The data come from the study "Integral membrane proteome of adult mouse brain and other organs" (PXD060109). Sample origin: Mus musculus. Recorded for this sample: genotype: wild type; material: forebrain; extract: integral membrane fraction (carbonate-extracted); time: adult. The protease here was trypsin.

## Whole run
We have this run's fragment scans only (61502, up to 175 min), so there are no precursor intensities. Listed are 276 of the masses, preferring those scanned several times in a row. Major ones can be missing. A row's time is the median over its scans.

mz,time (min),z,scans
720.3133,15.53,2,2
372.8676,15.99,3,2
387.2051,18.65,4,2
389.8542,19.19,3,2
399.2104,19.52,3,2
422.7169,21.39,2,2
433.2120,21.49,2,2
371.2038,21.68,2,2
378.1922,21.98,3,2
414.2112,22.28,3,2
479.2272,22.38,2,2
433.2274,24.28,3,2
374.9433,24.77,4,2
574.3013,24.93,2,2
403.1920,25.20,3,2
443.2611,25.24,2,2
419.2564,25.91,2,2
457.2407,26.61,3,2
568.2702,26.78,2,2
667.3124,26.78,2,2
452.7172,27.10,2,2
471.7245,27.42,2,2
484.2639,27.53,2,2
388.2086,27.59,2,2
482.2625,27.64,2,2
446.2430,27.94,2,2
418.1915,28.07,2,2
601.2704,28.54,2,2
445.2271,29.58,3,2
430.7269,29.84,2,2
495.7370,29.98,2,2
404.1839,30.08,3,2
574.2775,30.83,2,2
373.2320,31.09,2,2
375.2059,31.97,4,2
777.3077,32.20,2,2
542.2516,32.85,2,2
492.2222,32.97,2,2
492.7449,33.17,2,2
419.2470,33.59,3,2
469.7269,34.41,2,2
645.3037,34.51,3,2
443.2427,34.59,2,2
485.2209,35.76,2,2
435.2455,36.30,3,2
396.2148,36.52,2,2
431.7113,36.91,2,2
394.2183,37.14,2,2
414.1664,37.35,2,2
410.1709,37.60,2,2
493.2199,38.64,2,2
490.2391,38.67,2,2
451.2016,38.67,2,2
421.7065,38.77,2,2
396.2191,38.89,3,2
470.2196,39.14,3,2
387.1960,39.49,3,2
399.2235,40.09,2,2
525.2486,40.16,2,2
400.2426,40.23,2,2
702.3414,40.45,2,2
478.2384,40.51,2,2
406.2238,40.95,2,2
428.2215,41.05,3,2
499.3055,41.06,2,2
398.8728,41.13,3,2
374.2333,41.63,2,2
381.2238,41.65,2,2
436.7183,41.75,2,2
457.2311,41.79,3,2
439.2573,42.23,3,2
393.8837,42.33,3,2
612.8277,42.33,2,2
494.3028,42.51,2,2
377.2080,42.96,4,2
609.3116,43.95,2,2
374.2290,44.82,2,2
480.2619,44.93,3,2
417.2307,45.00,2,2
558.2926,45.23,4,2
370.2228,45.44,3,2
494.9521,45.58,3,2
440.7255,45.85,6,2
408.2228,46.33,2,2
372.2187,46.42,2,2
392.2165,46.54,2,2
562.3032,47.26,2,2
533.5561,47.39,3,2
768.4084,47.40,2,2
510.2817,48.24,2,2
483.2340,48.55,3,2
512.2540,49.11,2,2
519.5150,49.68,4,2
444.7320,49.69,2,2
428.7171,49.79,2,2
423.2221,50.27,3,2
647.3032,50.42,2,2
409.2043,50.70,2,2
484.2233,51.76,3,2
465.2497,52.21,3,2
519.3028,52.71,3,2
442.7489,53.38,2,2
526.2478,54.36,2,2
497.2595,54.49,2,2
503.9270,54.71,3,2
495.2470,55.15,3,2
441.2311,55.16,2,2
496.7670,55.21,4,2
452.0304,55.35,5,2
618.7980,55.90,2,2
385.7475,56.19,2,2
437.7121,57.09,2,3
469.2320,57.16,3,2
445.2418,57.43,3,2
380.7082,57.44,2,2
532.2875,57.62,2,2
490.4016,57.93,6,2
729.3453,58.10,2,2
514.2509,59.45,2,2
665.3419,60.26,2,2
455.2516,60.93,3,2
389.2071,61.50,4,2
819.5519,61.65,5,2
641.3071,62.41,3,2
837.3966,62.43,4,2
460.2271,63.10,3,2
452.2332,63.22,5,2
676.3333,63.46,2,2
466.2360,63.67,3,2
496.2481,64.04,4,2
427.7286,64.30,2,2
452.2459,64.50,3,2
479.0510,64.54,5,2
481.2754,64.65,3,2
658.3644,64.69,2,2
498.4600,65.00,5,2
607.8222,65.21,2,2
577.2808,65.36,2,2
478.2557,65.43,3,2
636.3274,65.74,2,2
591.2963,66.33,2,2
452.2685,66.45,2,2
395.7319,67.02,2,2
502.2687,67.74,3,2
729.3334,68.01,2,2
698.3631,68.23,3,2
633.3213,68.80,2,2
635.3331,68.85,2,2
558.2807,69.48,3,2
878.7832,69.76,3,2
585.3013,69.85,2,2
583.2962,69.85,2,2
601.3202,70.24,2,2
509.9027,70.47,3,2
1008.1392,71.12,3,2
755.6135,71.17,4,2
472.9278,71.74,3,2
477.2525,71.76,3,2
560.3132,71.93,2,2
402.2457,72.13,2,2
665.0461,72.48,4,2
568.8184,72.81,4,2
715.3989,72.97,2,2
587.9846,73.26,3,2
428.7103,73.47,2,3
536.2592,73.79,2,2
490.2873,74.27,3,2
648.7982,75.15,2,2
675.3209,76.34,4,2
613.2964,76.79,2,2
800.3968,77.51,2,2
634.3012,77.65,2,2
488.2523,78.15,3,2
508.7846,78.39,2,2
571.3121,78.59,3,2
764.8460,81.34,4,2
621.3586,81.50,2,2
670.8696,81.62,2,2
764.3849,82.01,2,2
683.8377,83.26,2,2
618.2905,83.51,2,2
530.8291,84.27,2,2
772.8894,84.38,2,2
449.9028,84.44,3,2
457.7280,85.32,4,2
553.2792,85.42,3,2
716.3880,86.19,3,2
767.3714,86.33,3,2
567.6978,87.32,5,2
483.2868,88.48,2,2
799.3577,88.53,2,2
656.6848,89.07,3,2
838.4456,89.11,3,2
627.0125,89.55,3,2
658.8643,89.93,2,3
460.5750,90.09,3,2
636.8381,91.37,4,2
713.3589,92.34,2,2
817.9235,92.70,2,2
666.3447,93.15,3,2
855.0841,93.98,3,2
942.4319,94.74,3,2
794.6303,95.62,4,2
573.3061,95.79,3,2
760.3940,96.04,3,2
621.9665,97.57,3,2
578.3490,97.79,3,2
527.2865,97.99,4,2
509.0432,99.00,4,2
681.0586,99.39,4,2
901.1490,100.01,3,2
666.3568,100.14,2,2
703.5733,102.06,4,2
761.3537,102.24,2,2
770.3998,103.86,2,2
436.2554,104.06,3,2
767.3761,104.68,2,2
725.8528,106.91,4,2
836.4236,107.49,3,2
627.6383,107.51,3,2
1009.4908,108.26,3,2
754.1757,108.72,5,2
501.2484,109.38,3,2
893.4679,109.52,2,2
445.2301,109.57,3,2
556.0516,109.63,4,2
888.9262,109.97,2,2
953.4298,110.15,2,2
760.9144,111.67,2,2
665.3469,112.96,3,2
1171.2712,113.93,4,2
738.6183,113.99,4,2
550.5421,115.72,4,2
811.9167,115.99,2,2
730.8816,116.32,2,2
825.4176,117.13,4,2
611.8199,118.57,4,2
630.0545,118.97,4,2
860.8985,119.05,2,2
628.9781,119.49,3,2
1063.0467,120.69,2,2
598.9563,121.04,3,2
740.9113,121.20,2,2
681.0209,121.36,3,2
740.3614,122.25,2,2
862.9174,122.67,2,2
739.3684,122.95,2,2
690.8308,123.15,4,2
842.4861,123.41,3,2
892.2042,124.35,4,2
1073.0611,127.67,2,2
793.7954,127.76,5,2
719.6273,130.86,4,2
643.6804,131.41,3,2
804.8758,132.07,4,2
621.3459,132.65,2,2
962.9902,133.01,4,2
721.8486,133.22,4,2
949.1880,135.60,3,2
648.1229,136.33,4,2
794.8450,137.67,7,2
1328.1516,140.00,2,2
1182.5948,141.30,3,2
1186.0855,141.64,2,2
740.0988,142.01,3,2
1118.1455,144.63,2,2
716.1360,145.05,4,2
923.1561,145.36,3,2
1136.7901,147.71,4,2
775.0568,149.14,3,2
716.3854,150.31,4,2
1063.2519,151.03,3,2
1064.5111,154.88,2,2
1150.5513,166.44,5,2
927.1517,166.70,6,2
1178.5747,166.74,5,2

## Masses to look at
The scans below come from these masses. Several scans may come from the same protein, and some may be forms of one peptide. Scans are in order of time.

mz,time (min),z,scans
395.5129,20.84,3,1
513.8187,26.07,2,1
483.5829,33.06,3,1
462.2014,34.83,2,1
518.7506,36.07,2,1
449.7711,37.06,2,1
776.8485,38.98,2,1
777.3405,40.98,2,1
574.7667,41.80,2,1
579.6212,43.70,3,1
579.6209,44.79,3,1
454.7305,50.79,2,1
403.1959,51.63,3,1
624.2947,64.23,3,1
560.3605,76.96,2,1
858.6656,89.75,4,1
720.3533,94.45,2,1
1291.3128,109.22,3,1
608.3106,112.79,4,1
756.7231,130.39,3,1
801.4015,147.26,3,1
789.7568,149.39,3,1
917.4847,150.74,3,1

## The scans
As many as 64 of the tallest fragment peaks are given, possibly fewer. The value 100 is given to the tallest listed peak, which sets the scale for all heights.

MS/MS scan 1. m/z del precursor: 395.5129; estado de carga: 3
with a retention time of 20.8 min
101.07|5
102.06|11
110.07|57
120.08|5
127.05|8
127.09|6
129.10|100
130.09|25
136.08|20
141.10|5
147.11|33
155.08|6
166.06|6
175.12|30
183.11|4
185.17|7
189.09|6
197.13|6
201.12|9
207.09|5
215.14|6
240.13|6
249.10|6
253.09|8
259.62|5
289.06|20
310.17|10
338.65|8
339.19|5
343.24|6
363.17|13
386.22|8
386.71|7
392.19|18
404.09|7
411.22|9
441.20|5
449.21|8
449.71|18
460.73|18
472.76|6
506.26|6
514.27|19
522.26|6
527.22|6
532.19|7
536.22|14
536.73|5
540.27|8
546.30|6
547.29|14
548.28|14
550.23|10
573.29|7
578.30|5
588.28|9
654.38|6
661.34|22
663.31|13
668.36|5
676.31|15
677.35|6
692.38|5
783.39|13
ID: LC(triox)HDKETYK
Certainty: high
Source protein: Integral membrane protein 2B (Itm2b, O89051)
Assigned peaks: 102.06 -> imm E | 110.07 -> imm H | 129.10 -> y1-H2O+ | 130.09 -> y1-NH3+ | 136.08 -> imm Y | 147.11 -> y1+ | 310.17 -> y2+ | 392.19 -> y6++ | 404.09 -> C(triox)HD internal | 411.22 -> y3+ | 460.73 -> y7++ | 522.26 -> y4-H2O+ | 527.22 -> y8-H2O++ | 536.22 -> y8++ | 540.27 -> y4+ | 668.36 -> y5+ | 783.39 -> y6+

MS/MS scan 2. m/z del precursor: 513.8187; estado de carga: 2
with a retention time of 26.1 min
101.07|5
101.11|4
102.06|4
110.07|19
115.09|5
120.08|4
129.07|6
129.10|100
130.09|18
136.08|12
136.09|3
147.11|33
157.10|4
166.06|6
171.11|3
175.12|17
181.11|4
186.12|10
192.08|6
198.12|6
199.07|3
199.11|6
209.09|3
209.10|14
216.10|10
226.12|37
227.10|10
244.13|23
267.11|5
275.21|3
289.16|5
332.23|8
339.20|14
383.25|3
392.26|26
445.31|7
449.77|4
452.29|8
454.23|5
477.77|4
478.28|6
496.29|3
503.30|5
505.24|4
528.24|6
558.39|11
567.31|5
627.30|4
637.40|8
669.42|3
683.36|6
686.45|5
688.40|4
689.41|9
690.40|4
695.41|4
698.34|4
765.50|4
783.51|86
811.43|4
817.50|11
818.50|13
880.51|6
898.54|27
ID: KDPQLLGKK
Certainty: very high
Source protein: G protein-regulated inducer of neurite outgrowth 1 (Gprin1, Q3UNH4)
Assigned peaks: 101.07 -> imm Q | 101.11 -> a1+ | 129.10 -> y1-H2O+ | 130.09 -> y1-NH3+ | 147.11 -> y1+ | 171.11 -> LG internal | 186.12 -> GK internal | 226.12 -> b2-H2O+ | 227.10 -> b2-NH3+ | 244.13 -> b2+ | 275.21 -> y2+ | 332.23 -> y3+ | 339.20 -> b6-H2O++ | 392.26 -> y7++ | 445.31 -> y4+ | 449.77 -> y8++ | 452.29 -> PQLL internal | 454.23 -> DPQL internal | 558.39 -> y5+ | 637.40 -> PQLLGK internal | 669.42 -> y6-NH3+ | 686.45 -> y6+ | 695.41 -> b6+ | 783.51 -> y7+ | 898.54 -> y8+

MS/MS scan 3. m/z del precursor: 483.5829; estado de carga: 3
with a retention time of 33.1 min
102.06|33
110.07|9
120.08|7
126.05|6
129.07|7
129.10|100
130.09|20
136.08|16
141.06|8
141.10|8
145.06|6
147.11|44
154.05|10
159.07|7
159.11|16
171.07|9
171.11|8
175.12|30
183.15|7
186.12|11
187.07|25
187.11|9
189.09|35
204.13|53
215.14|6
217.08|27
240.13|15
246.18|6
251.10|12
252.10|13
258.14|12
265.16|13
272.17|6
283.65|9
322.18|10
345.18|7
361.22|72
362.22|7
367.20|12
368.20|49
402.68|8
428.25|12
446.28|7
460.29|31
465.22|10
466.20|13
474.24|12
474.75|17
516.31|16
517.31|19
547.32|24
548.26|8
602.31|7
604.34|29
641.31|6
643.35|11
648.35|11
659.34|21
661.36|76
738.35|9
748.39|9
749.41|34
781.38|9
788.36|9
ID: KEAVSSGEGGSVSVR
Certainty: very high
Source protein: G protein-regulated inducer of neurite outgrowth 1 (Gprin1, Q3UNH4)
Assigned peaks: 102.06 -> imm E | 175.12 -> y1+ | 240.13 -> b2-H2O+ | 258.14 -> b2+ | 265.16 -> y5-H2O++ | 322.18 -> y7-H2O++ | 345.18 -> AVSS internal | 361.22 -> y3+ | 428.25 -> b4+ | 460.29 -> y4+ | 547.32 -> y5+ | 602.31 -> b6+ | 604.34 -> y6+ | 643.35 -> y7-H2O+ | 659.34 -> b7+ | 661.36 -> y7+

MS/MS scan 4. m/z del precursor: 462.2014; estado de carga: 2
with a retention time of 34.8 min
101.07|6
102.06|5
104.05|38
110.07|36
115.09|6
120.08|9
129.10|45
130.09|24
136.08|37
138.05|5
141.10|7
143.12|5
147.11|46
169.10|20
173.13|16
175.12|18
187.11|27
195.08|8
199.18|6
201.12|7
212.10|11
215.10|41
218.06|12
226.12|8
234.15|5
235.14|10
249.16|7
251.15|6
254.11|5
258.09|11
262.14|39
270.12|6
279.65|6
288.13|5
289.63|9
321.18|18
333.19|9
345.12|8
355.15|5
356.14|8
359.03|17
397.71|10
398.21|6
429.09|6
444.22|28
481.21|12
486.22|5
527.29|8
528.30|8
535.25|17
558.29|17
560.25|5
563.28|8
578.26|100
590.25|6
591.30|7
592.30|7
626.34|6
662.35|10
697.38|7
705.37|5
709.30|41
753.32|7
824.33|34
ID: VDMPC(cam)SSK
Certainty: very high
Source protein: G protein-regulated inducer of neurite outgrowth 1 (Gprin1, Q3UNH4)
Assigned peaks: 104.05 -> imm M | 129.10 -> y1-H2O+ | 130.09 -> y1-NH3+ | 147.11 -> y1+ | 187.11 -> a2+ | 215.10 -> b2+ | 234.15 -> y2+ | 258.09 -> PC(cam) internal | 289.63 -> y5++ | 321.18 -> y3+ | 345.12 -> PC(cam)S internal | 355.15 -> y6++ | 481.21 -> y4+ | 560.25 -> y5-H2O+ | 578.26 -> y5+ | 709.30 -> y6+ | 824.33 -> y7+

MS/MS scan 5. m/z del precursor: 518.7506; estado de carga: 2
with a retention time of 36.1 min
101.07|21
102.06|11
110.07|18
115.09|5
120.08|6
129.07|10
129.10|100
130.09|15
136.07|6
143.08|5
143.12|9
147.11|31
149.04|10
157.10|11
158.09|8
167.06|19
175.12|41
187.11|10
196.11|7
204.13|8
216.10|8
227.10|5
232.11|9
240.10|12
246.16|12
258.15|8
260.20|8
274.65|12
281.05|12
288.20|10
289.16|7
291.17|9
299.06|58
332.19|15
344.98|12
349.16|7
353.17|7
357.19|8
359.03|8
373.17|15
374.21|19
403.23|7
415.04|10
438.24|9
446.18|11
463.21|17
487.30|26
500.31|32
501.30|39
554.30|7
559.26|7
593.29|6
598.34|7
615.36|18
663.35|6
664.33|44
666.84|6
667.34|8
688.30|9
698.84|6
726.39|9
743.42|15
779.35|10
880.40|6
ID: (fo)-KTDPEFSGK
Certainty: moderate
Alternative assignments: K(fo)TDPEFSGK, very low
Source protein: G protein-regulated inducer of neurite outgrowth 1 (Gprin1, Q3UNH4)
Assigned peaks, assuming the first: 102.06 -> imm E | 120.08 -> imm F | 129.10 -> a1+ | 130.09 -> y1-NH3+ | 147.11 -> y1+ | 157.10 -> b1+ | 187.11 -> y2-NH3+ | 204.13 -> y2+ | 227.10 -> b4-NH3++ | 291.17 -> y3+ | 373.17 -> b3+ | 438.24 -> y4+ | 664.33 -> y6+ | 779.35 -> y7+ | 880.40 -> y8+

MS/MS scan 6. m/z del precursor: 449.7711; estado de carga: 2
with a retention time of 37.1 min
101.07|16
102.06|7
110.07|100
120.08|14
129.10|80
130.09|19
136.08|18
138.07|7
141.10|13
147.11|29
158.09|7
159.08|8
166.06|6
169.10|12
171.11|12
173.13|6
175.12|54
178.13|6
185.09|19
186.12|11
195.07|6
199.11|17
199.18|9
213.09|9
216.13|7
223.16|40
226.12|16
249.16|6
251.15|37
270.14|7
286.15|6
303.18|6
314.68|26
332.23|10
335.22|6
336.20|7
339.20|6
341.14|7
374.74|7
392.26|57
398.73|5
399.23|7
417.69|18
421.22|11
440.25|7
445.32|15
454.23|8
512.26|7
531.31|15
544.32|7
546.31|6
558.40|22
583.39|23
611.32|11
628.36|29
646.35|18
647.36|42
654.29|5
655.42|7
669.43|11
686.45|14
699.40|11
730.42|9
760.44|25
Compared with scan 2, the neutral mass is about 128.10 Da lighter. Shared peaks include scan 2's y1+, y3+, y4+, y5+, y6+ and y7++.
ID: DPQLLGKK
Certainty: very high
Source protein: G protein-regulated inducer of neurite outgrowth 1 (Gprin1, Q3UNH4)
Assigned peaks: 101.07 -> imm Q | 129.10 -> y1-H2O+ | 130.09 -> y1-NH3+ | 147.11 -> y1+ | 185.09 -> a2+ | 195.07 -> b2-H2O+ | 213.09 -> b2+ | 332.23 -> y3+ | 339.20 -> PQL internal | 341.14 -> b3+ | 392.26 -> y7++ | 445.32 -> y4+ | 454.23 -> b4+ | 558.40 -> y5+ | 669.43 -> y6-NH3+ | 686.45 -> y6+

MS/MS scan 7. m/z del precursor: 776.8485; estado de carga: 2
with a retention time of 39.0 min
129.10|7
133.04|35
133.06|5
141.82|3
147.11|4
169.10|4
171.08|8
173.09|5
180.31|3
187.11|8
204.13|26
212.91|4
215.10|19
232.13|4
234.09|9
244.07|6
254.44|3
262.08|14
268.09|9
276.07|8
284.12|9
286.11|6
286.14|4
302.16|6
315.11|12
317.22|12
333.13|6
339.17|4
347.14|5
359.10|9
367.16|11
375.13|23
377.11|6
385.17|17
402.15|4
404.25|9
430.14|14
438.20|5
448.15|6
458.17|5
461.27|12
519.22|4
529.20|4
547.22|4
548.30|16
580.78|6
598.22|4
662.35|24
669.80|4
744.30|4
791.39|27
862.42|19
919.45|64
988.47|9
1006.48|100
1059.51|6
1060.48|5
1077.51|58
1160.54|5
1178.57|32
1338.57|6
ID: VDC(cam)TASGAENSGSLGK
Certainty: very high
Source protein: G protein-regulated inducer of neurite outgrowth 1 (Gprin1, Q3UNH4)
Assigned peaks: 129.10 -> y1-H2O+ | 133.04 -> imm C(cam) | 147.11 -> y1+ | 173.09 -> TA internal | 187.11 -> a2+ | 204.13 -> y2+ | 215.10 -> b2+ | 234.09 -> C(cam)T-CO internal | 244.07 -> C(cam)T-H2O internal | 262.08 -> C(cam)T internal | 276.07 -> DC(cam) internal | 317.22 -> y3+ | 347.14 -> a3+ | 359.10 -> DC(cam)T-H2O internal | 375.13 -> b3+ | 377.11 -> DC(cam)T internal | 404.25 -> y4+ | 448.15 -> DC(cam)TA internal | 458.17 -> b4-H2O+ | 461.27 -> y5+ | 519.22 -> a5+ | 529.20 -> b5-H2O+ | 547.22 -> b5+ | 548.30 -> y6+ | 580.78 -> y13-H2O++ | 662.35 -> y7+ | 669.80 -> y14++ | 744.30 -> b8-H2O+ | 791.39 -> y8+ | 862.42 -> y9+ | 919.45 -> y10+ | 988.47 -> y11-H2O+ | 1006.48 -> y11+ | 1059.51 -> y12-H2O+ | 1060.48 -> y12-NH3+ | 1077.51 -> y12+ | 1160.54 -> y13-H2O+ | 1178.57 -> y13+

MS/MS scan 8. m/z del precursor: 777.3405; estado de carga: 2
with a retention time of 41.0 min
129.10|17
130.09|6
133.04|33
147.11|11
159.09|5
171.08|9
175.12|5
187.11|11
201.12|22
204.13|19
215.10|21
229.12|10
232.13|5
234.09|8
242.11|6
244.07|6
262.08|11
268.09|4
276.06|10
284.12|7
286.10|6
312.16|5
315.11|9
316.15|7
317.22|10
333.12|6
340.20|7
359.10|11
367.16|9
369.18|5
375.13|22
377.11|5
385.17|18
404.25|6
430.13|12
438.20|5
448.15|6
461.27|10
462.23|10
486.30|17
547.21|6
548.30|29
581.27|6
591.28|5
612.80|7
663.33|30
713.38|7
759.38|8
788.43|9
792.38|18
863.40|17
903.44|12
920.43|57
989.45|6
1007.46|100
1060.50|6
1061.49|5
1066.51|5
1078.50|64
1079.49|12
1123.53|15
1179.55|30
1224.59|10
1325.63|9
Against scan 7, the neutral mass is about 0.98 Da heavier. Shared peaks include scan 7's b2+, b3+, y1+, y2+, y3+, y4+, y5+ and y6+. Moved by the same mass: scan 7's y7+ to 663.33, y8+ to 792.38, y9+ to 863.40, y10+ to 920.43, y11+ to 1007.46.
ID: VDC(cam)TASGAEN(deam)SGSLGK
Certainty: very high
Source protein: G protein-regulated inducer of neurite outgrowth 1 (Gprin1, Q3UNH4)
Assigned peaks: 129.10 -> y1-H2O+ | 130.09 -> y1-NH3+ | 133.04 -> imm C(cam) | 147.11 -> y1+ | 187.11 -> a2+ | 201.12 -> SL internal | 204.13 -> y2+ | 215.10 -> b2+ | 234.09 -> C(cam)T-CO internal | 244.07 -> C(cam)T-H2O internal | 262.08 -> C(cam)T internal | 276.06 -> DC(cam) internal | 315.11 -> C(cam)TA-H2O internal | 317.22 -> y3+ | 333.12 -> C(cam)TA internal | 359.10 -> DC(cam)T-H2O internal | 375.13 -> b3+ | 377.11 -> DC(cam)T internal | 404.25 -> y4+ | 448.15 -> DC(cam)TA internal | 461.27 -> y5+ | 548.30 -> y6+ | 581.27 -> y13-H2O++ | 663.33 -> y7+ | 792.38 -> y8+ | 863.40 -> y9+ | 920.43 -> y10+ | 989.45 -> y11-H2O+ | 1007.46 -> y11+ | 1078.50 -> y12+ | 1179.55 -> y13+

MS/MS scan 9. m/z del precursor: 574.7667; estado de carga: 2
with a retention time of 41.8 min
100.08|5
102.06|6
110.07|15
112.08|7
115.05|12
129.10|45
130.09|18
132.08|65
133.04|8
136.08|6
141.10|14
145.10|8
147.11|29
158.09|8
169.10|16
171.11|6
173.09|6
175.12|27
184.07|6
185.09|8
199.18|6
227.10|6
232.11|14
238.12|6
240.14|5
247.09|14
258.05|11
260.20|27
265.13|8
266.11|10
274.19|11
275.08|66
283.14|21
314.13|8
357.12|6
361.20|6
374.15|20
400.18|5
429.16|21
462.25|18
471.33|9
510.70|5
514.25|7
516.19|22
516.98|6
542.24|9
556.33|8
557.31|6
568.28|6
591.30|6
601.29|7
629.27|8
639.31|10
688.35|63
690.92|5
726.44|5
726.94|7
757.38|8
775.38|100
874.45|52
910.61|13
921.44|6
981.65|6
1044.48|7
ID: NC(cam)VSPESDIK
Certainty: very high
Source protein: Solute carrier family 22 member 23 (Slc22a23, Q3UHH2)
Assigned peaks: 102.06 -> imm E | 129.10 -> y1-H2O+ | 130.09 -> y1-NH3+ | 133.04 -> imm C(cam) | 147.11 -> y1+ | 185.09 -> SP internal | 227.10 -> PE internal | 247.09 -> a2+ | 258.05 -> b2-NH3+ | 260.20 -> y2+ | 275.08 -> b2+ | 314.13 -> SPE internal | 357.12 -> b3-NH3+ | 374.15 -> b3+ | 429.16 -> PESD internal | 462.25 -> y4+ | 542.24 -> PESDI internal | 591.30 -> y5+ | 688.35 -> y6+ | 757.38 -> y7-H2O+ | 775.38 -> y7+ | 874.45 -> y8+

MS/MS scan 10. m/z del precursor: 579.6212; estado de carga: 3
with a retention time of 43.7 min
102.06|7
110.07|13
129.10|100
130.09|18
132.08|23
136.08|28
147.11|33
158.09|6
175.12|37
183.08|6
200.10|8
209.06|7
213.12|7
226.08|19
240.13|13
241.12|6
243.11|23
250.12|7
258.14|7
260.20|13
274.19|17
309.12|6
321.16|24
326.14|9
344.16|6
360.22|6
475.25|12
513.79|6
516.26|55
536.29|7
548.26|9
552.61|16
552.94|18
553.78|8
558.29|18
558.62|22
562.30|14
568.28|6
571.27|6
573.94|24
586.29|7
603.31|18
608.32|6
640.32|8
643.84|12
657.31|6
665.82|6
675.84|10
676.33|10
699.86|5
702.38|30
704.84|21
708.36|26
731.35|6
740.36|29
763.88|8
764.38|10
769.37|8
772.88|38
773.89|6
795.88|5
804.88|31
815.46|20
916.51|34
ID: KEEAGSLRNEESM(ox)LK
Certainty: very high
Source protein: G protein-regulated inducer of neurite outgrowth 1 (Gprin1, Q3UNH4)
Assigned peaks: 102.06 -> imm E | 129.10 -> y1-H2O+ | 130.09 -> y1-NH3+ | 147.11 -> y1+ | 240.13 -> b2-H2O+ | 241.12 -> b2-NH3+ | 258.14 -> b2+ | 260.20 -> y2+ | 558.29 -> prec-CH4SO+++ | 558.62 -> prec-CH4SO+++ iso1 | 573.94 -> prec-NH3+++ | 608.32 -> y11-CH4SO++ | 640.32 -> y11++ | 643.84 -> y12-CH4SO++ | 675.84 -> y12++ | 676.33 -> y12++ iso1 | 708.36 -> y13-CH4SO++ | 731.35 -> y13-H2O++ | 740.36 -> y13++ | 772.88 -> y14-CH4SO++ | 795.88 -> b14++ | 804.88 -> y14++

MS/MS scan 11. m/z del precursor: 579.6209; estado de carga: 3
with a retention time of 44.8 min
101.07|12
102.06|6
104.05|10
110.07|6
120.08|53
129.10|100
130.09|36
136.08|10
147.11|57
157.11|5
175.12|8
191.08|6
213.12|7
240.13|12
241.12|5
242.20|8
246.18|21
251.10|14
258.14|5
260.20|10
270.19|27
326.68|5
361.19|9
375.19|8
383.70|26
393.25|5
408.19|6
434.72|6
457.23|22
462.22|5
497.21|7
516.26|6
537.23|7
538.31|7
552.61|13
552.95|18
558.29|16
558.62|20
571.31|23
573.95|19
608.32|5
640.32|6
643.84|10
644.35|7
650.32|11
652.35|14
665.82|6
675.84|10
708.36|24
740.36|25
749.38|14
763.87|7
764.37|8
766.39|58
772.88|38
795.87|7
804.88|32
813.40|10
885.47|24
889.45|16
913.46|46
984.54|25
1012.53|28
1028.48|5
Same precursor as scan 10. The peaks in common include scan 10's b2+, b14++, y1+, y2+, y11++, y12++, y13++ and y14++.
ID: KEEAGSLRNEESM(ox)LK
Certainty: very high
Source protein: G protein-regulated inducer of neurite outgrowth 1 (Gprin1, Q3UNH4)
Assigned peaks: 102.06 -> imm E | 104.05 -> imm M | 129.10 -> y1-H2O+ | 130.09 -> y1-NH3+ | 147.11 -> y1+ | 240.13 -> b2-H2O+ | 241.12 -> b2-NH3+ | 258.14 -> b2+ | 260.20 -> y2+ | 558.29 -> prec-CH4SO+++ | 558.62 -> prec-CH4SO+++ iso1 | 573.95 -> prec-NH3+++ | 608.32 -> y11-CH4SO++ | 640.32 -> y11++ | 643.84 -> y12-CH4SO++ | 665.82 -> b12++ | 675.84 -> y12++ | 708.36 -> y13-CH4SO++ | 740.36 -> y13++ | 772.88 -> y14-CH4SO++ | 795.87 -> b14++ | 804.88 -> y14++
Likely also present: RIPGNNNFVK [z=2] - 246.18 -> y2+ | 270.19 -> b2+ | 393.25 -> y3+ | 538.31 -> b5+ | 652.35 -> b6+ | 766.39 -> b7+ | 889.45 -> y8+ | 913.46 -> b8+ | 1012.53 -> b9+

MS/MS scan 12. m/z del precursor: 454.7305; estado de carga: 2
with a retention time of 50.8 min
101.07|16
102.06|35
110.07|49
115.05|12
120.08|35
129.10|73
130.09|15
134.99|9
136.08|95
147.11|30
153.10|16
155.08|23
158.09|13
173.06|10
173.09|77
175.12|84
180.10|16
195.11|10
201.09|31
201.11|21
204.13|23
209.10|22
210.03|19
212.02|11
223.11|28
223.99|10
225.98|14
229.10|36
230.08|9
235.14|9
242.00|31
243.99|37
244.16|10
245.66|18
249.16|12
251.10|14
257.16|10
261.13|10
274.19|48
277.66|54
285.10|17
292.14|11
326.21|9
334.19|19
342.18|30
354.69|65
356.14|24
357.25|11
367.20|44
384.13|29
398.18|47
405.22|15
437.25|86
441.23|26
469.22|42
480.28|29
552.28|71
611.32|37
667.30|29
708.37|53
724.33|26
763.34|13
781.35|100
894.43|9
ID: AEPMIYGK
Certainty: very high
Source protein: G protein-regulated inducer of neurite outgrowth 1 (Gprin1, Q3UNH4)
Assigned peaks: 102.06 -> imm E | 129.10 -> y1-H2O+ | 130.09 -> y1-NH3+ | 136.08 -> imm Y | 147.11 -> y1+ | 173.09 -> a2+ | 201.09 -> b2+ | 204.13 -> y2+ | 342.18 -> PMI internal | 354.69 -> y6++ | 367.20 -> y3+ | 480.28 -> y4+ | 611.32 -> y5+ | 708.37 -> y6+
Likely also present: LM(ox)HAIGGDDYVR [z=3] - 175.12 -> y1+ | 261.13 -> b2+ | 274.19 -> y2+ | 398.18 -> b3+ | 437.25 -> y3+ | 469.22 -> b4+ | 552.28 -> y4+ | 667.30 -> y5+ | 724.33 -> y6+ | 781.35 -> y7+ | 894.43 -> y8+

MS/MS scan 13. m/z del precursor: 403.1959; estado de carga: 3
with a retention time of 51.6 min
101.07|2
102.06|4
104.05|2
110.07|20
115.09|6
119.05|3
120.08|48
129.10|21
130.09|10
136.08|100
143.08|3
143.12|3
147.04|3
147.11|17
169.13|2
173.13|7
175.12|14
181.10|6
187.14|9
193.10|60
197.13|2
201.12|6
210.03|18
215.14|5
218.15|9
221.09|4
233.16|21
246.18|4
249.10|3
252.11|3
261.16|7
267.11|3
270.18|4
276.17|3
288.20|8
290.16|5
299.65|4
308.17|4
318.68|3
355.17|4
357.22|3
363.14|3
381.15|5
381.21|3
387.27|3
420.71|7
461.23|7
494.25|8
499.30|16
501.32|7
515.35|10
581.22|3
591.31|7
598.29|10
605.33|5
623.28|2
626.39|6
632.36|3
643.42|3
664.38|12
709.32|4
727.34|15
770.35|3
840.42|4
ID: GYFLEHNEAK
Certainty: very high
Source protein: Transmembrane anterior posterior transformation protein 1 (Tapt1, Q4VBD2)
Assigned peaks: 102.06 -> imm E | 110.07 -> imm H | 120.08 -> imm F | 129.10 -> y1-H2O+ | 130.09 -> y1-NH3+ | 136.08 -> imm Y | 147.11 -> y1+ | 193.10 -> a2+ | 201.12 -> y2-NH3+ | 218.15 -> y2+ | 221.09 -> b2+ | 233.16 -> FL-CO internal | 249.10 -> EH-H2O internal | 252.11 -> HN internal | 261.16 -> FL internal | 267.11 -> EH internal | 299.65 -> y5++ | 355.17 -> y6-H2O++ | 363.14 -> EHN-H2O internal | 381.15 -> EHN internal | 420.71 -> y7++ | 461.23 -> y4+ | 494.25 -> y8++ | 598.29 -> y5+ | 709.32 -> y6-H2O+ | 727.34 -> y6+ | 840.42 -> y7+

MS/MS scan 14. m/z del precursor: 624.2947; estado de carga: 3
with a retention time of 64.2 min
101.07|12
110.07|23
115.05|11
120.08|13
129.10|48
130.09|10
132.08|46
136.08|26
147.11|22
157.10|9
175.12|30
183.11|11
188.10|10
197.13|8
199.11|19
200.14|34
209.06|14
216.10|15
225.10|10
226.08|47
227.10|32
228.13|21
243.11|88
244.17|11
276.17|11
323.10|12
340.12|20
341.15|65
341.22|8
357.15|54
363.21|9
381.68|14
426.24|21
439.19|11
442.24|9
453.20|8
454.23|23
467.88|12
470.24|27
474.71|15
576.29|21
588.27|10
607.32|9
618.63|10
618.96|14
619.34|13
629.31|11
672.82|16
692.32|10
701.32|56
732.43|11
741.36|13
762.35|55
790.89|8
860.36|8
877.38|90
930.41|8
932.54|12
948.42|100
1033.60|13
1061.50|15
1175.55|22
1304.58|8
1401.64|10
ID: NQNLPENIAN(deam)GEHYTR
Certainty: very high
Source protein: Solute carrier family 22 member 23 (Slc22a23, Q3UHH2)
Assigned peaks: 101.07 -> imm Q | 110.07 -> imm H | 136.08 -> imm Y | 175.12 -> y1+ | 199.11 -> PE-CO internal | 200.14 -> NL-CO internal | 225.10 -> b2-H2O+ | 226.08 -> b2-NH3+ | 227.10 -> PE internal | 228.13 -> NL internal | 243.11 -> b2+ | 276.17 -> y2+ | 340.12 -> b3-NH3+ | 341.15 -> PEN internal | 357.15 -> b3+ | 381.68 -> y6++ | 439.19 -> y7++ | 442.24 -> a4+ | 453.20 -> b4-NH3+ | 454.23 -> NLPE internal | 470.24 -> b4+ | 474.71 -> y8++ | 576.29 -> y4+ | 588.27 -> y10++ | 692.32 -> y12-H2O++ | 701.32 -> y12++ | 762.35 -> y6+ | 860.36 -> y7-NH3+ | 877.38 -> y7+ | 930.41 -> y8-H2O+ | 948.42 -> y8+ | 1061.50 -> y9+ | 1175.55 -> y10+ | 1304.58 -> y11+ | 1401.64 -> y12+

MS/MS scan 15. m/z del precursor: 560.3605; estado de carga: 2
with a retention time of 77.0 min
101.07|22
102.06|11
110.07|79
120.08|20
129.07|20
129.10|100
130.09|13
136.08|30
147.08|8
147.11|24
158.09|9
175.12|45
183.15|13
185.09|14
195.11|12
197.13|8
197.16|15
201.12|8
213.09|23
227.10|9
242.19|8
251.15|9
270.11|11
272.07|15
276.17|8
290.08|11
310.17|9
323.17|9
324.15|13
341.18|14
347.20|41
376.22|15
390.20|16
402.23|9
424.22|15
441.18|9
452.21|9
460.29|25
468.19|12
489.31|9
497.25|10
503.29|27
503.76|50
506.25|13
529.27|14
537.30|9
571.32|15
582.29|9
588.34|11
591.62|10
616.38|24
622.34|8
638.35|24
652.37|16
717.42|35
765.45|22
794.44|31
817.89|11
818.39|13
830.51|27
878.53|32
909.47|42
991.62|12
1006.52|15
ID: KLILYLTQK
Certainty: high
Source protein: Solute carrier family 22 member 23 (Slc22a23, Q3UHH2)
Assigned peaks: 101.07 -> imm Q | 129.10 -> y1-H2O+ | 130.09 -> y1-NH3+ | 136.08 -> imm Y | 147.11 -> y1+ | 242.19 -> b2+ | 376.22 -> y3+ | 489.31 -> y4+ | 652.37 -> y5+ | 765.45 -> y6+ | 878.53 -> y7+ | 991.62 -> y8+
Likely also present: LPDGVTINYK [z=2] - 310.17 -> y2+ | 424.22 -> y3+ | 537.30 -> y4+ | 638.35 -> y5+ | 794.44 -> y7+ | 909.47 -> y8+ | 1006.52 -> y9+

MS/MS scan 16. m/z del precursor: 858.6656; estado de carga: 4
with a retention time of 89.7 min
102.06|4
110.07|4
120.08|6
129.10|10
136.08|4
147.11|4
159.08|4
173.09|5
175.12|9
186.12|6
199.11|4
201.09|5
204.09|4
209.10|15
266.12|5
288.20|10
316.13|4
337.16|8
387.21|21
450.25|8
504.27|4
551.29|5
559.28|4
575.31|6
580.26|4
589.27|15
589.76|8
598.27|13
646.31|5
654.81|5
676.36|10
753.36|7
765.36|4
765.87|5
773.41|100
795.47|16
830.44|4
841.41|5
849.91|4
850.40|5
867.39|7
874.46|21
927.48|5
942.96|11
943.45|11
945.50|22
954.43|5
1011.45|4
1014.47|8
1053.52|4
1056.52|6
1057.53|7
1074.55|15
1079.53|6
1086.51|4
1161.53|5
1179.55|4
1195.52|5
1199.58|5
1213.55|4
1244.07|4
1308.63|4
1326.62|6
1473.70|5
ID: AHGALTSDNSGTTLFGKPEPMSSAEATPTASEIR
Certainty: very high
Source protein: G protein-regulated inducer of neurite outgrowth 1 (Gprin1, Q3UNH4)
Assigned peaks: 102.06 -> imm E | 110.07 -> imm H | 120.08 -> imm F | 159.08 -> GT internal | 173.09 -> AT internal | 175.12 -> y1+ | 186.12 -> GK internal | 199.11 -> TP internal | 201.09 -> AE internal | 209.10 -> b2+ | 266.12 -> b3+ | 288.20 -> y2+ | 316.13 -> PMS internal | 337.16 -> b4+ | 387.21 -> y7++ | 450.25 -> b5+ | 504.27 -> y4+ | 551.29 -> b6+ | 575.31 -> y5+ | 598.27 -> b13-H2O++ | 654.81 -> b14-H2O++ | 676.36 -> y6+ | 753.36 -> b8+ | 765.36 -> y15-H2O++ | 765.87 -> b16++ | 773.41 -> y7+ | 867.39 -> b9+ | 874.46 -> y8+ | 927.48 -> y9-H2O+ | 942.96 -> b19++ | 945.50 -> y9+ | 954.43 -> b10+ | 1011.45 -> b11+ | 1053.52 -> y20++ | 1056.52 -> y10-H2O+ | 1057.53 -> y10-NH3+ | 1074.55 -> y10+ | 1086.51 -> b33+++ | 1179.55 -> b24++ | 1195.52 -> b13-H2O+ | 1213.55 -> b13+ | 1244.07 -> b25++ | 1308.63 -> b14-H2O+ | 1326.62 -> b14+ | 1473.70 -> b15+

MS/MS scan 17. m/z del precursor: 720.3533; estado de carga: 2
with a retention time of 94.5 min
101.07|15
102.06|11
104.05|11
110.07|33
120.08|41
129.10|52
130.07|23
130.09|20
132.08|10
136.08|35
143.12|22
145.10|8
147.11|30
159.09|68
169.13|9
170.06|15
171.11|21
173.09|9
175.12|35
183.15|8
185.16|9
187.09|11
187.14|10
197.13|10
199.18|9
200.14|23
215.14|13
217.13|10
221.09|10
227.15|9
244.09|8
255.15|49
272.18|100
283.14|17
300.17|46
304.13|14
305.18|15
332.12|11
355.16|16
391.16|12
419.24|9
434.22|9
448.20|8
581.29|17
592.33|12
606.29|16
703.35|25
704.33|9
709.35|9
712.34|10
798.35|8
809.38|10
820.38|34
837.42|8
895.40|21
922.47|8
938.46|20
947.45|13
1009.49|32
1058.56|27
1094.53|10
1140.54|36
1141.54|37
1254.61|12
ID: WLMATQQFESAK
Certainty: very high
Source protein: Solute carrier family 22 member 23 (Slc22a23, Q3UHH2)
Assigned peaks: 101.07 -> imm Q | 102.06 -> imm E | 104.05 -> imm M | 120.08 -> imm F | 129.10 -> y1-H2O+ | 130.09 -> y1-NH3+ | 147.11 -> y1+ | 159.09 -> imm W | 272.18 -> a2+ | 300.17 -> b2+ | 305.18 -> y3+ | 434.22 -> y4+ | 581.29 -> y5+ | 709.35 -> y6+ | 820.38 -> y7-NH3+ | 837.42 -> y7+ | 938.46 -> y8+ | 1009.49 -> y9+ | 1140.54 -> y10+ | 1141.54 -> y10+ iso1

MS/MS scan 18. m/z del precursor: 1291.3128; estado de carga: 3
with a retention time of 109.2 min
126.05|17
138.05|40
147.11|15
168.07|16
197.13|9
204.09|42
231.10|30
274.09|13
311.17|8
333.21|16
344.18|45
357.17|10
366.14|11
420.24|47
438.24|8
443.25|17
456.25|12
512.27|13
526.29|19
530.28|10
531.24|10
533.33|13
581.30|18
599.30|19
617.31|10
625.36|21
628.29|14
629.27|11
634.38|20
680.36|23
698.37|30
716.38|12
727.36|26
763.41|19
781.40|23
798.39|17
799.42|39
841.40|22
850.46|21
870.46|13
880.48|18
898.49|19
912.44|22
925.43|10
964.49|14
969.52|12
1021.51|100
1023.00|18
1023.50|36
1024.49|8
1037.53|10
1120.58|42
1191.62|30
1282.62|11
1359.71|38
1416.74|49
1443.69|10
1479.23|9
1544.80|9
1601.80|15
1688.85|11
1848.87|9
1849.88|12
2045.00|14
ID: TELVSSVTVAPVTSENVNPVC(cam)SGGAGPAAVGNSETLSSVK
Certainty: very high
Source protein: G protein-regulated inducer of neurite outgrowth 1 (Gprin1, Q3UNH4)
Assigned peaks: 147.11 -> y1+ | 197.13 -> PV internal | 231.10 -> b2+ | 311.17 -> VNP internal | 333.21 -> y3+ | 344.18 -> b3+ | 420.24 -> y4+ | 443.25 -> b4+ | 512.27 -> b5-H2O+ | 530.28 -> b5+ | 533.33 -> y5+ | 599.30 -> b6-H2O+ | 617.31 -> b6+ | 628.29 -> PVTSEN internal | 634.38 -> y6+ | 680.36 -> y14++ | 698.37 -> b7-H2O+ | 716.38 -> b7+ | 763.41 -> y7+ | 799.42 -> b8-H2O+ | 850.46 -> y8+ | 898.49 -> b9-H2O+ | 964.49 -> y9+ | 969.52 -> b10-H2O+ | 1021.51 -> y10+ | 1023.00 -> y22++ | 1023.50 -> y22++ iso1 | 1120.58 -> y11+ | 1191.62 -> y12+ | 1359.71 -> y14+ | 1416.74 -> y15+ | 1544.80 -> y17+ | 1601.80 -> y18+ | 1688.85 -> y19+ | 1848.87 -> y20+ | 1849.88 -> y20+ iso1 | 2045.00 -> y22+

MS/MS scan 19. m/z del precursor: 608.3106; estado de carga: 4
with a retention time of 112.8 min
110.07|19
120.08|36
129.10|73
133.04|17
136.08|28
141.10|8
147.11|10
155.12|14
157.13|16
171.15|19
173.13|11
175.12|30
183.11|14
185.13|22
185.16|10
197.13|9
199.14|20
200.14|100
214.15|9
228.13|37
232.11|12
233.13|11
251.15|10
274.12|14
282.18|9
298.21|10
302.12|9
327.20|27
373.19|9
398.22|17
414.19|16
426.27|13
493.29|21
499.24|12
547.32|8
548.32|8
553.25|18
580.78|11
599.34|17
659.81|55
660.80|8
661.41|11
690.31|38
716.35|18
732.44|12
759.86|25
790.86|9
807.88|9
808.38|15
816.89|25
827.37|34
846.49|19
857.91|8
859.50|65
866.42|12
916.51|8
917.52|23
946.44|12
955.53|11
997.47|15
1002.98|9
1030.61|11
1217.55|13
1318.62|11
ID: NIVVLC(cam)VNSLTGYGIHHC(cam)FAR
Certainty: very high
Source protein: Solute carrier family 22 member 23 (Slc22a23, Q3UHH2)
Assigned peaks: 110.07 -> imm H | 120.08 -> imm F | 133.04 -> imm C(cam) | 136.08 -> imm Y | 171.15 -> VV-CO internal | 175.12 -> y1+ | 199.14 -> VV internal | 200.14 -> a2+ | 228.13 -> b2+ | 251.15 -> IH internal | 274.12 -> LC(cam) internal | 327.20 -> b3+ | 373.19 -> VLC(cam) internal | 414.19 -> y6++ | 426.27 -> b4+ | 499.24 -> y8++ | 553.25 -> y4+ | 580.78 -> y9++ | 659.81 -> y11++ | 690.31 -> y5+ | 716.35 -> y12++ | 759.86 -> y13++ | 807.88 -> y14-H2O++ | 808.38 -> y14-NH3++ | 816.89 -> y14++ | 827.37 -> y6+ | 857.91 -> y15-NH3++ | 866.42 -> y15++ | 946.44 -> y16++ | 997.47 -> y8+ | 1002.98 -> y17++ | 1217.55 -> y10+ | 1318.62 -> y11+

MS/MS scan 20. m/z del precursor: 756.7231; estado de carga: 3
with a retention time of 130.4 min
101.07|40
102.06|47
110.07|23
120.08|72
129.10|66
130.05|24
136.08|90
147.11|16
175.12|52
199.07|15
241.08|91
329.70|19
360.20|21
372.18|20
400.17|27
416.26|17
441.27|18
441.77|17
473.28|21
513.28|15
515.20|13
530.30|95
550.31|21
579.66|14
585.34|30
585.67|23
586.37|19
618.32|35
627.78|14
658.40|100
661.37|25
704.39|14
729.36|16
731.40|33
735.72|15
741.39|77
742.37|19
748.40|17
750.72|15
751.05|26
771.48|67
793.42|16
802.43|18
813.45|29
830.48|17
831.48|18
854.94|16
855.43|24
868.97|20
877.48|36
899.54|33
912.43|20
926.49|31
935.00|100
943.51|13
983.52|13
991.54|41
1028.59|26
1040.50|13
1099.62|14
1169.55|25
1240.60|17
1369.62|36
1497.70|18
ID: no reliable match

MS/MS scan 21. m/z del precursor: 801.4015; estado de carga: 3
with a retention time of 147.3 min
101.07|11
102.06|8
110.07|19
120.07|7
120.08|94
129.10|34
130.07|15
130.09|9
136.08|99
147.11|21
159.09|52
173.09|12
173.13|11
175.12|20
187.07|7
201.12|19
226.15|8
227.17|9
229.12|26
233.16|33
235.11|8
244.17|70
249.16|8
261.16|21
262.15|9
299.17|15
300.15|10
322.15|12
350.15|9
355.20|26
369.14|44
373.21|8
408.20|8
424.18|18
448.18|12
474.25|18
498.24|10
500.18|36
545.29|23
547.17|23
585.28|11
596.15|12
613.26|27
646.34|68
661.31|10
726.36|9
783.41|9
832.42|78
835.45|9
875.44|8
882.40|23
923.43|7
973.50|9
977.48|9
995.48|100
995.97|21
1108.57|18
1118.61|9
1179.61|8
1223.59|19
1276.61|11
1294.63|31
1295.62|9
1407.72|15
ID: LFSSFGQDILDALYWTATEPK
Certainty: very high
Source protein: Transmembrane anterior posterior transformation protein 1 (Tapt1, Q4VBD2)
Assigned peaks: 101.07 -> imm Q | 102.06 -> imm E | 120.08 -> imm F | 129.10 -> y1-H2O+ | 130.09 -> y1-NH3+ | 136.08 -> imm Y | 147.11 -> y1+ | 159.09 -> imm W | 173.09 -> TA internal | 187.07 -> DA internal | 226.15 -> y2-H2O+ | 227.17 -> IL internal | 229.12 -> y4-NH3++ | 233.16 -> a2+ | 235.11 -> FS internal | 244.17 -> y2+ | 261.16 -> b2+ | 300.15 -> LDA internal | 322.15 -> YW-CO internal | 350.15 -> YW internal | 355.20 -> y3-H2O+ | 373.21 -> y3+ | 408.20 -> y7-NH3++ | 448.18 -> FGQD internal | 474.25 -> y4+ | 498.24 -> y8++ | 545.29 -> y5+ | 646.34 -> y6+ | 832.42 -> y7+ | 882.40 -> b8+ | 977.48 -> b9-H2O+ | 995.48 -> b9+ | 1108.57 -> b10+ | 1179.61 -> y10+ | 1223.59 -> b11+ | 1276.61 -> b12-H2O+ | 1294.63 -> b12+ | 1407.72 -> b13+

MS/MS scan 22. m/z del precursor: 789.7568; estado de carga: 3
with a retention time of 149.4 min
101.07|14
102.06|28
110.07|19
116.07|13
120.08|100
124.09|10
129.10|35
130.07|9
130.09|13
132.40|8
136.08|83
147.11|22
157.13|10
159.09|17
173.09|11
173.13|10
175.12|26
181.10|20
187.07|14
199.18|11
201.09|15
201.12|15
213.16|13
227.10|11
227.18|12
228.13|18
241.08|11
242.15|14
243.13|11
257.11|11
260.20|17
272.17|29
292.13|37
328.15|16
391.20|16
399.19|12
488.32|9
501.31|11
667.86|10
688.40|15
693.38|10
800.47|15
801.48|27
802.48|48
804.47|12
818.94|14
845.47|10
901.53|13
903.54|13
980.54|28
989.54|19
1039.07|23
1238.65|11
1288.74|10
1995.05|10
ID: unidentified

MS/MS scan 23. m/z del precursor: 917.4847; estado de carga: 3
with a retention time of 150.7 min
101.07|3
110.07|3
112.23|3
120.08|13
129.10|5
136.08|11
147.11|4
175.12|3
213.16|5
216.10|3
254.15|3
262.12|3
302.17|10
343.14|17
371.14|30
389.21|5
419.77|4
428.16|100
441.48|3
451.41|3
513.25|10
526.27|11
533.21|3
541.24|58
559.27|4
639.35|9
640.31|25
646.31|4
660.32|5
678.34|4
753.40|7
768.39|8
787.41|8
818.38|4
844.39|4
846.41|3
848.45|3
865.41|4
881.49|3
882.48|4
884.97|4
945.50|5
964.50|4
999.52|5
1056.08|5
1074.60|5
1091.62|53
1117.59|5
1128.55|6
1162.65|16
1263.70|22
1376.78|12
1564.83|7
ID: C(pyrocam)GGLGLVLASAGFGMLTAPIIELHNQK
Certainty: moderate
Source protein: Solute carrier family 22 member 23 (Slc22a23, Q3UHH2), if the peptide is right
Assigned peaks: 101.07 -> imm Q | 110.07 -> imm H | 120.08 -> imm F | 129.10 -> y1-H2O+ | 147.11 -> y1+ | 213.16 -> LV internal | 216.10 -> SAG internal | 262.12 -> GFG internal | 343.14 -> a4+ | 371.14 -> b4+ | 389.21 -> y3+ | 428.16 -> b5+ | 513.25 -> a6+ | 526.27 -> y4+ | 541.24 -> b6+ | 639.35 -> y5+ | 640.31 -> b7+ | 753.40 -> b8+ | 768.39 -> y6+ | 881.49 -> y7+ | 884.97 -> y16++ | 964.50 -> b11-H2O+ | 999.52 -> y19++ | 1056.08 -> y20++ | 1074.60 -> y9-NH3+ | 1091.62 -> y9+ | 1162.65 -> y10+ | 1263.70 -> y11+ | 1376.78 -> y12+ | 1564.83 -> y14+

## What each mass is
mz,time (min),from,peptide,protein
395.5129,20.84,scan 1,LC(triox)HDKETYK,Itm2b
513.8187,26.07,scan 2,KDPQLLGKK,Gprin1
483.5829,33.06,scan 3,KEAVSSGEGGSVSVR,Gprin1
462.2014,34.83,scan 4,VDMPC(cam)SSK,Gprin1
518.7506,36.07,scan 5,(fo)-KTDPEFSGK (site uncertain),Gprin1
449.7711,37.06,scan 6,DPQLLGKK,Gprin1
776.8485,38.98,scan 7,VDC(cam)TASGAENSGSLGK,Gprin1
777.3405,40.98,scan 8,VDC(cam)TASGAEN(deam)SGSLGK,Gprin1
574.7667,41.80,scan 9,NC(cam)VSPESDIK,Slc22a23
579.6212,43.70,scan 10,KEEAGSLRNEESM(ox)LK,Gprin1
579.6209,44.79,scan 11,KEEAGSLRNEESM(ox)LK,Gprin1
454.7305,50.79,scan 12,AEPMIYGK,Gprin1
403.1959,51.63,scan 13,GYFLEHNEAK,Tapt1
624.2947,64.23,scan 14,NQNLPENIAN(deam)GEHYTR,Slc22a23
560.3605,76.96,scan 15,KLILYLTQK,Slc22a23
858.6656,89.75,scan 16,AHGALTSDNSGTTLFGKPEPMSSAEATPTASEIR,Gprin1
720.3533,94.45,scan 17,WLMATQQFESAK,Slc22a23
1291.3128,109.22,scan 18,TELVSSVTVAPVTSENVNPVC(cam)SGGAGPAAVGNSETLSSVK,Gprin1
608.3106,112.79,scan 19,NIVVLC(cam)VNSLTGYGIHHC(cam)FAR,Slc22a23
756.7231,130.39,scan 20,no label,-
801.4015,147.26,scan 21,LFSSFGQDILDALYWTATEPK,Tapt1
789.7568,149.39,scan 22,no label,-
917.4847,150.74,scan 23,C(pyrocam)GGLGLVLASAGFGMLTAPIIELHNQK (uncertain),"Slc22a23, if the peptide is right"

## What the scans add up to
- Scans 2, 3, 4, 5, 6, 7, 8, 10, 11, 12, 16 and 18: 10 peptides of G protein-regulated inducer of neurite outgrowth 1 (Gprin1, Q3UNH4). These scans cover residues 65-98, 121-135, 138-145, 154-177, 246-254 and 263-325 of its 932 residues.
- Scans 9, 14, 15, 17 and 19: 5 peptides of Solute carrier family 22 member 23 (Slc22a23, Q3UHH2). These scans cover residues 364-394, 425-445 and 626-641 of its 689 residues. Scan 23 may belong here too.
- Scans 13 and 21: 2 peptides of Transmembrane anterior posterior transformation protein 1 (Tapt1, Q4VBD2). These scans cover residues 78-87 and 206-226 of its 564 residues.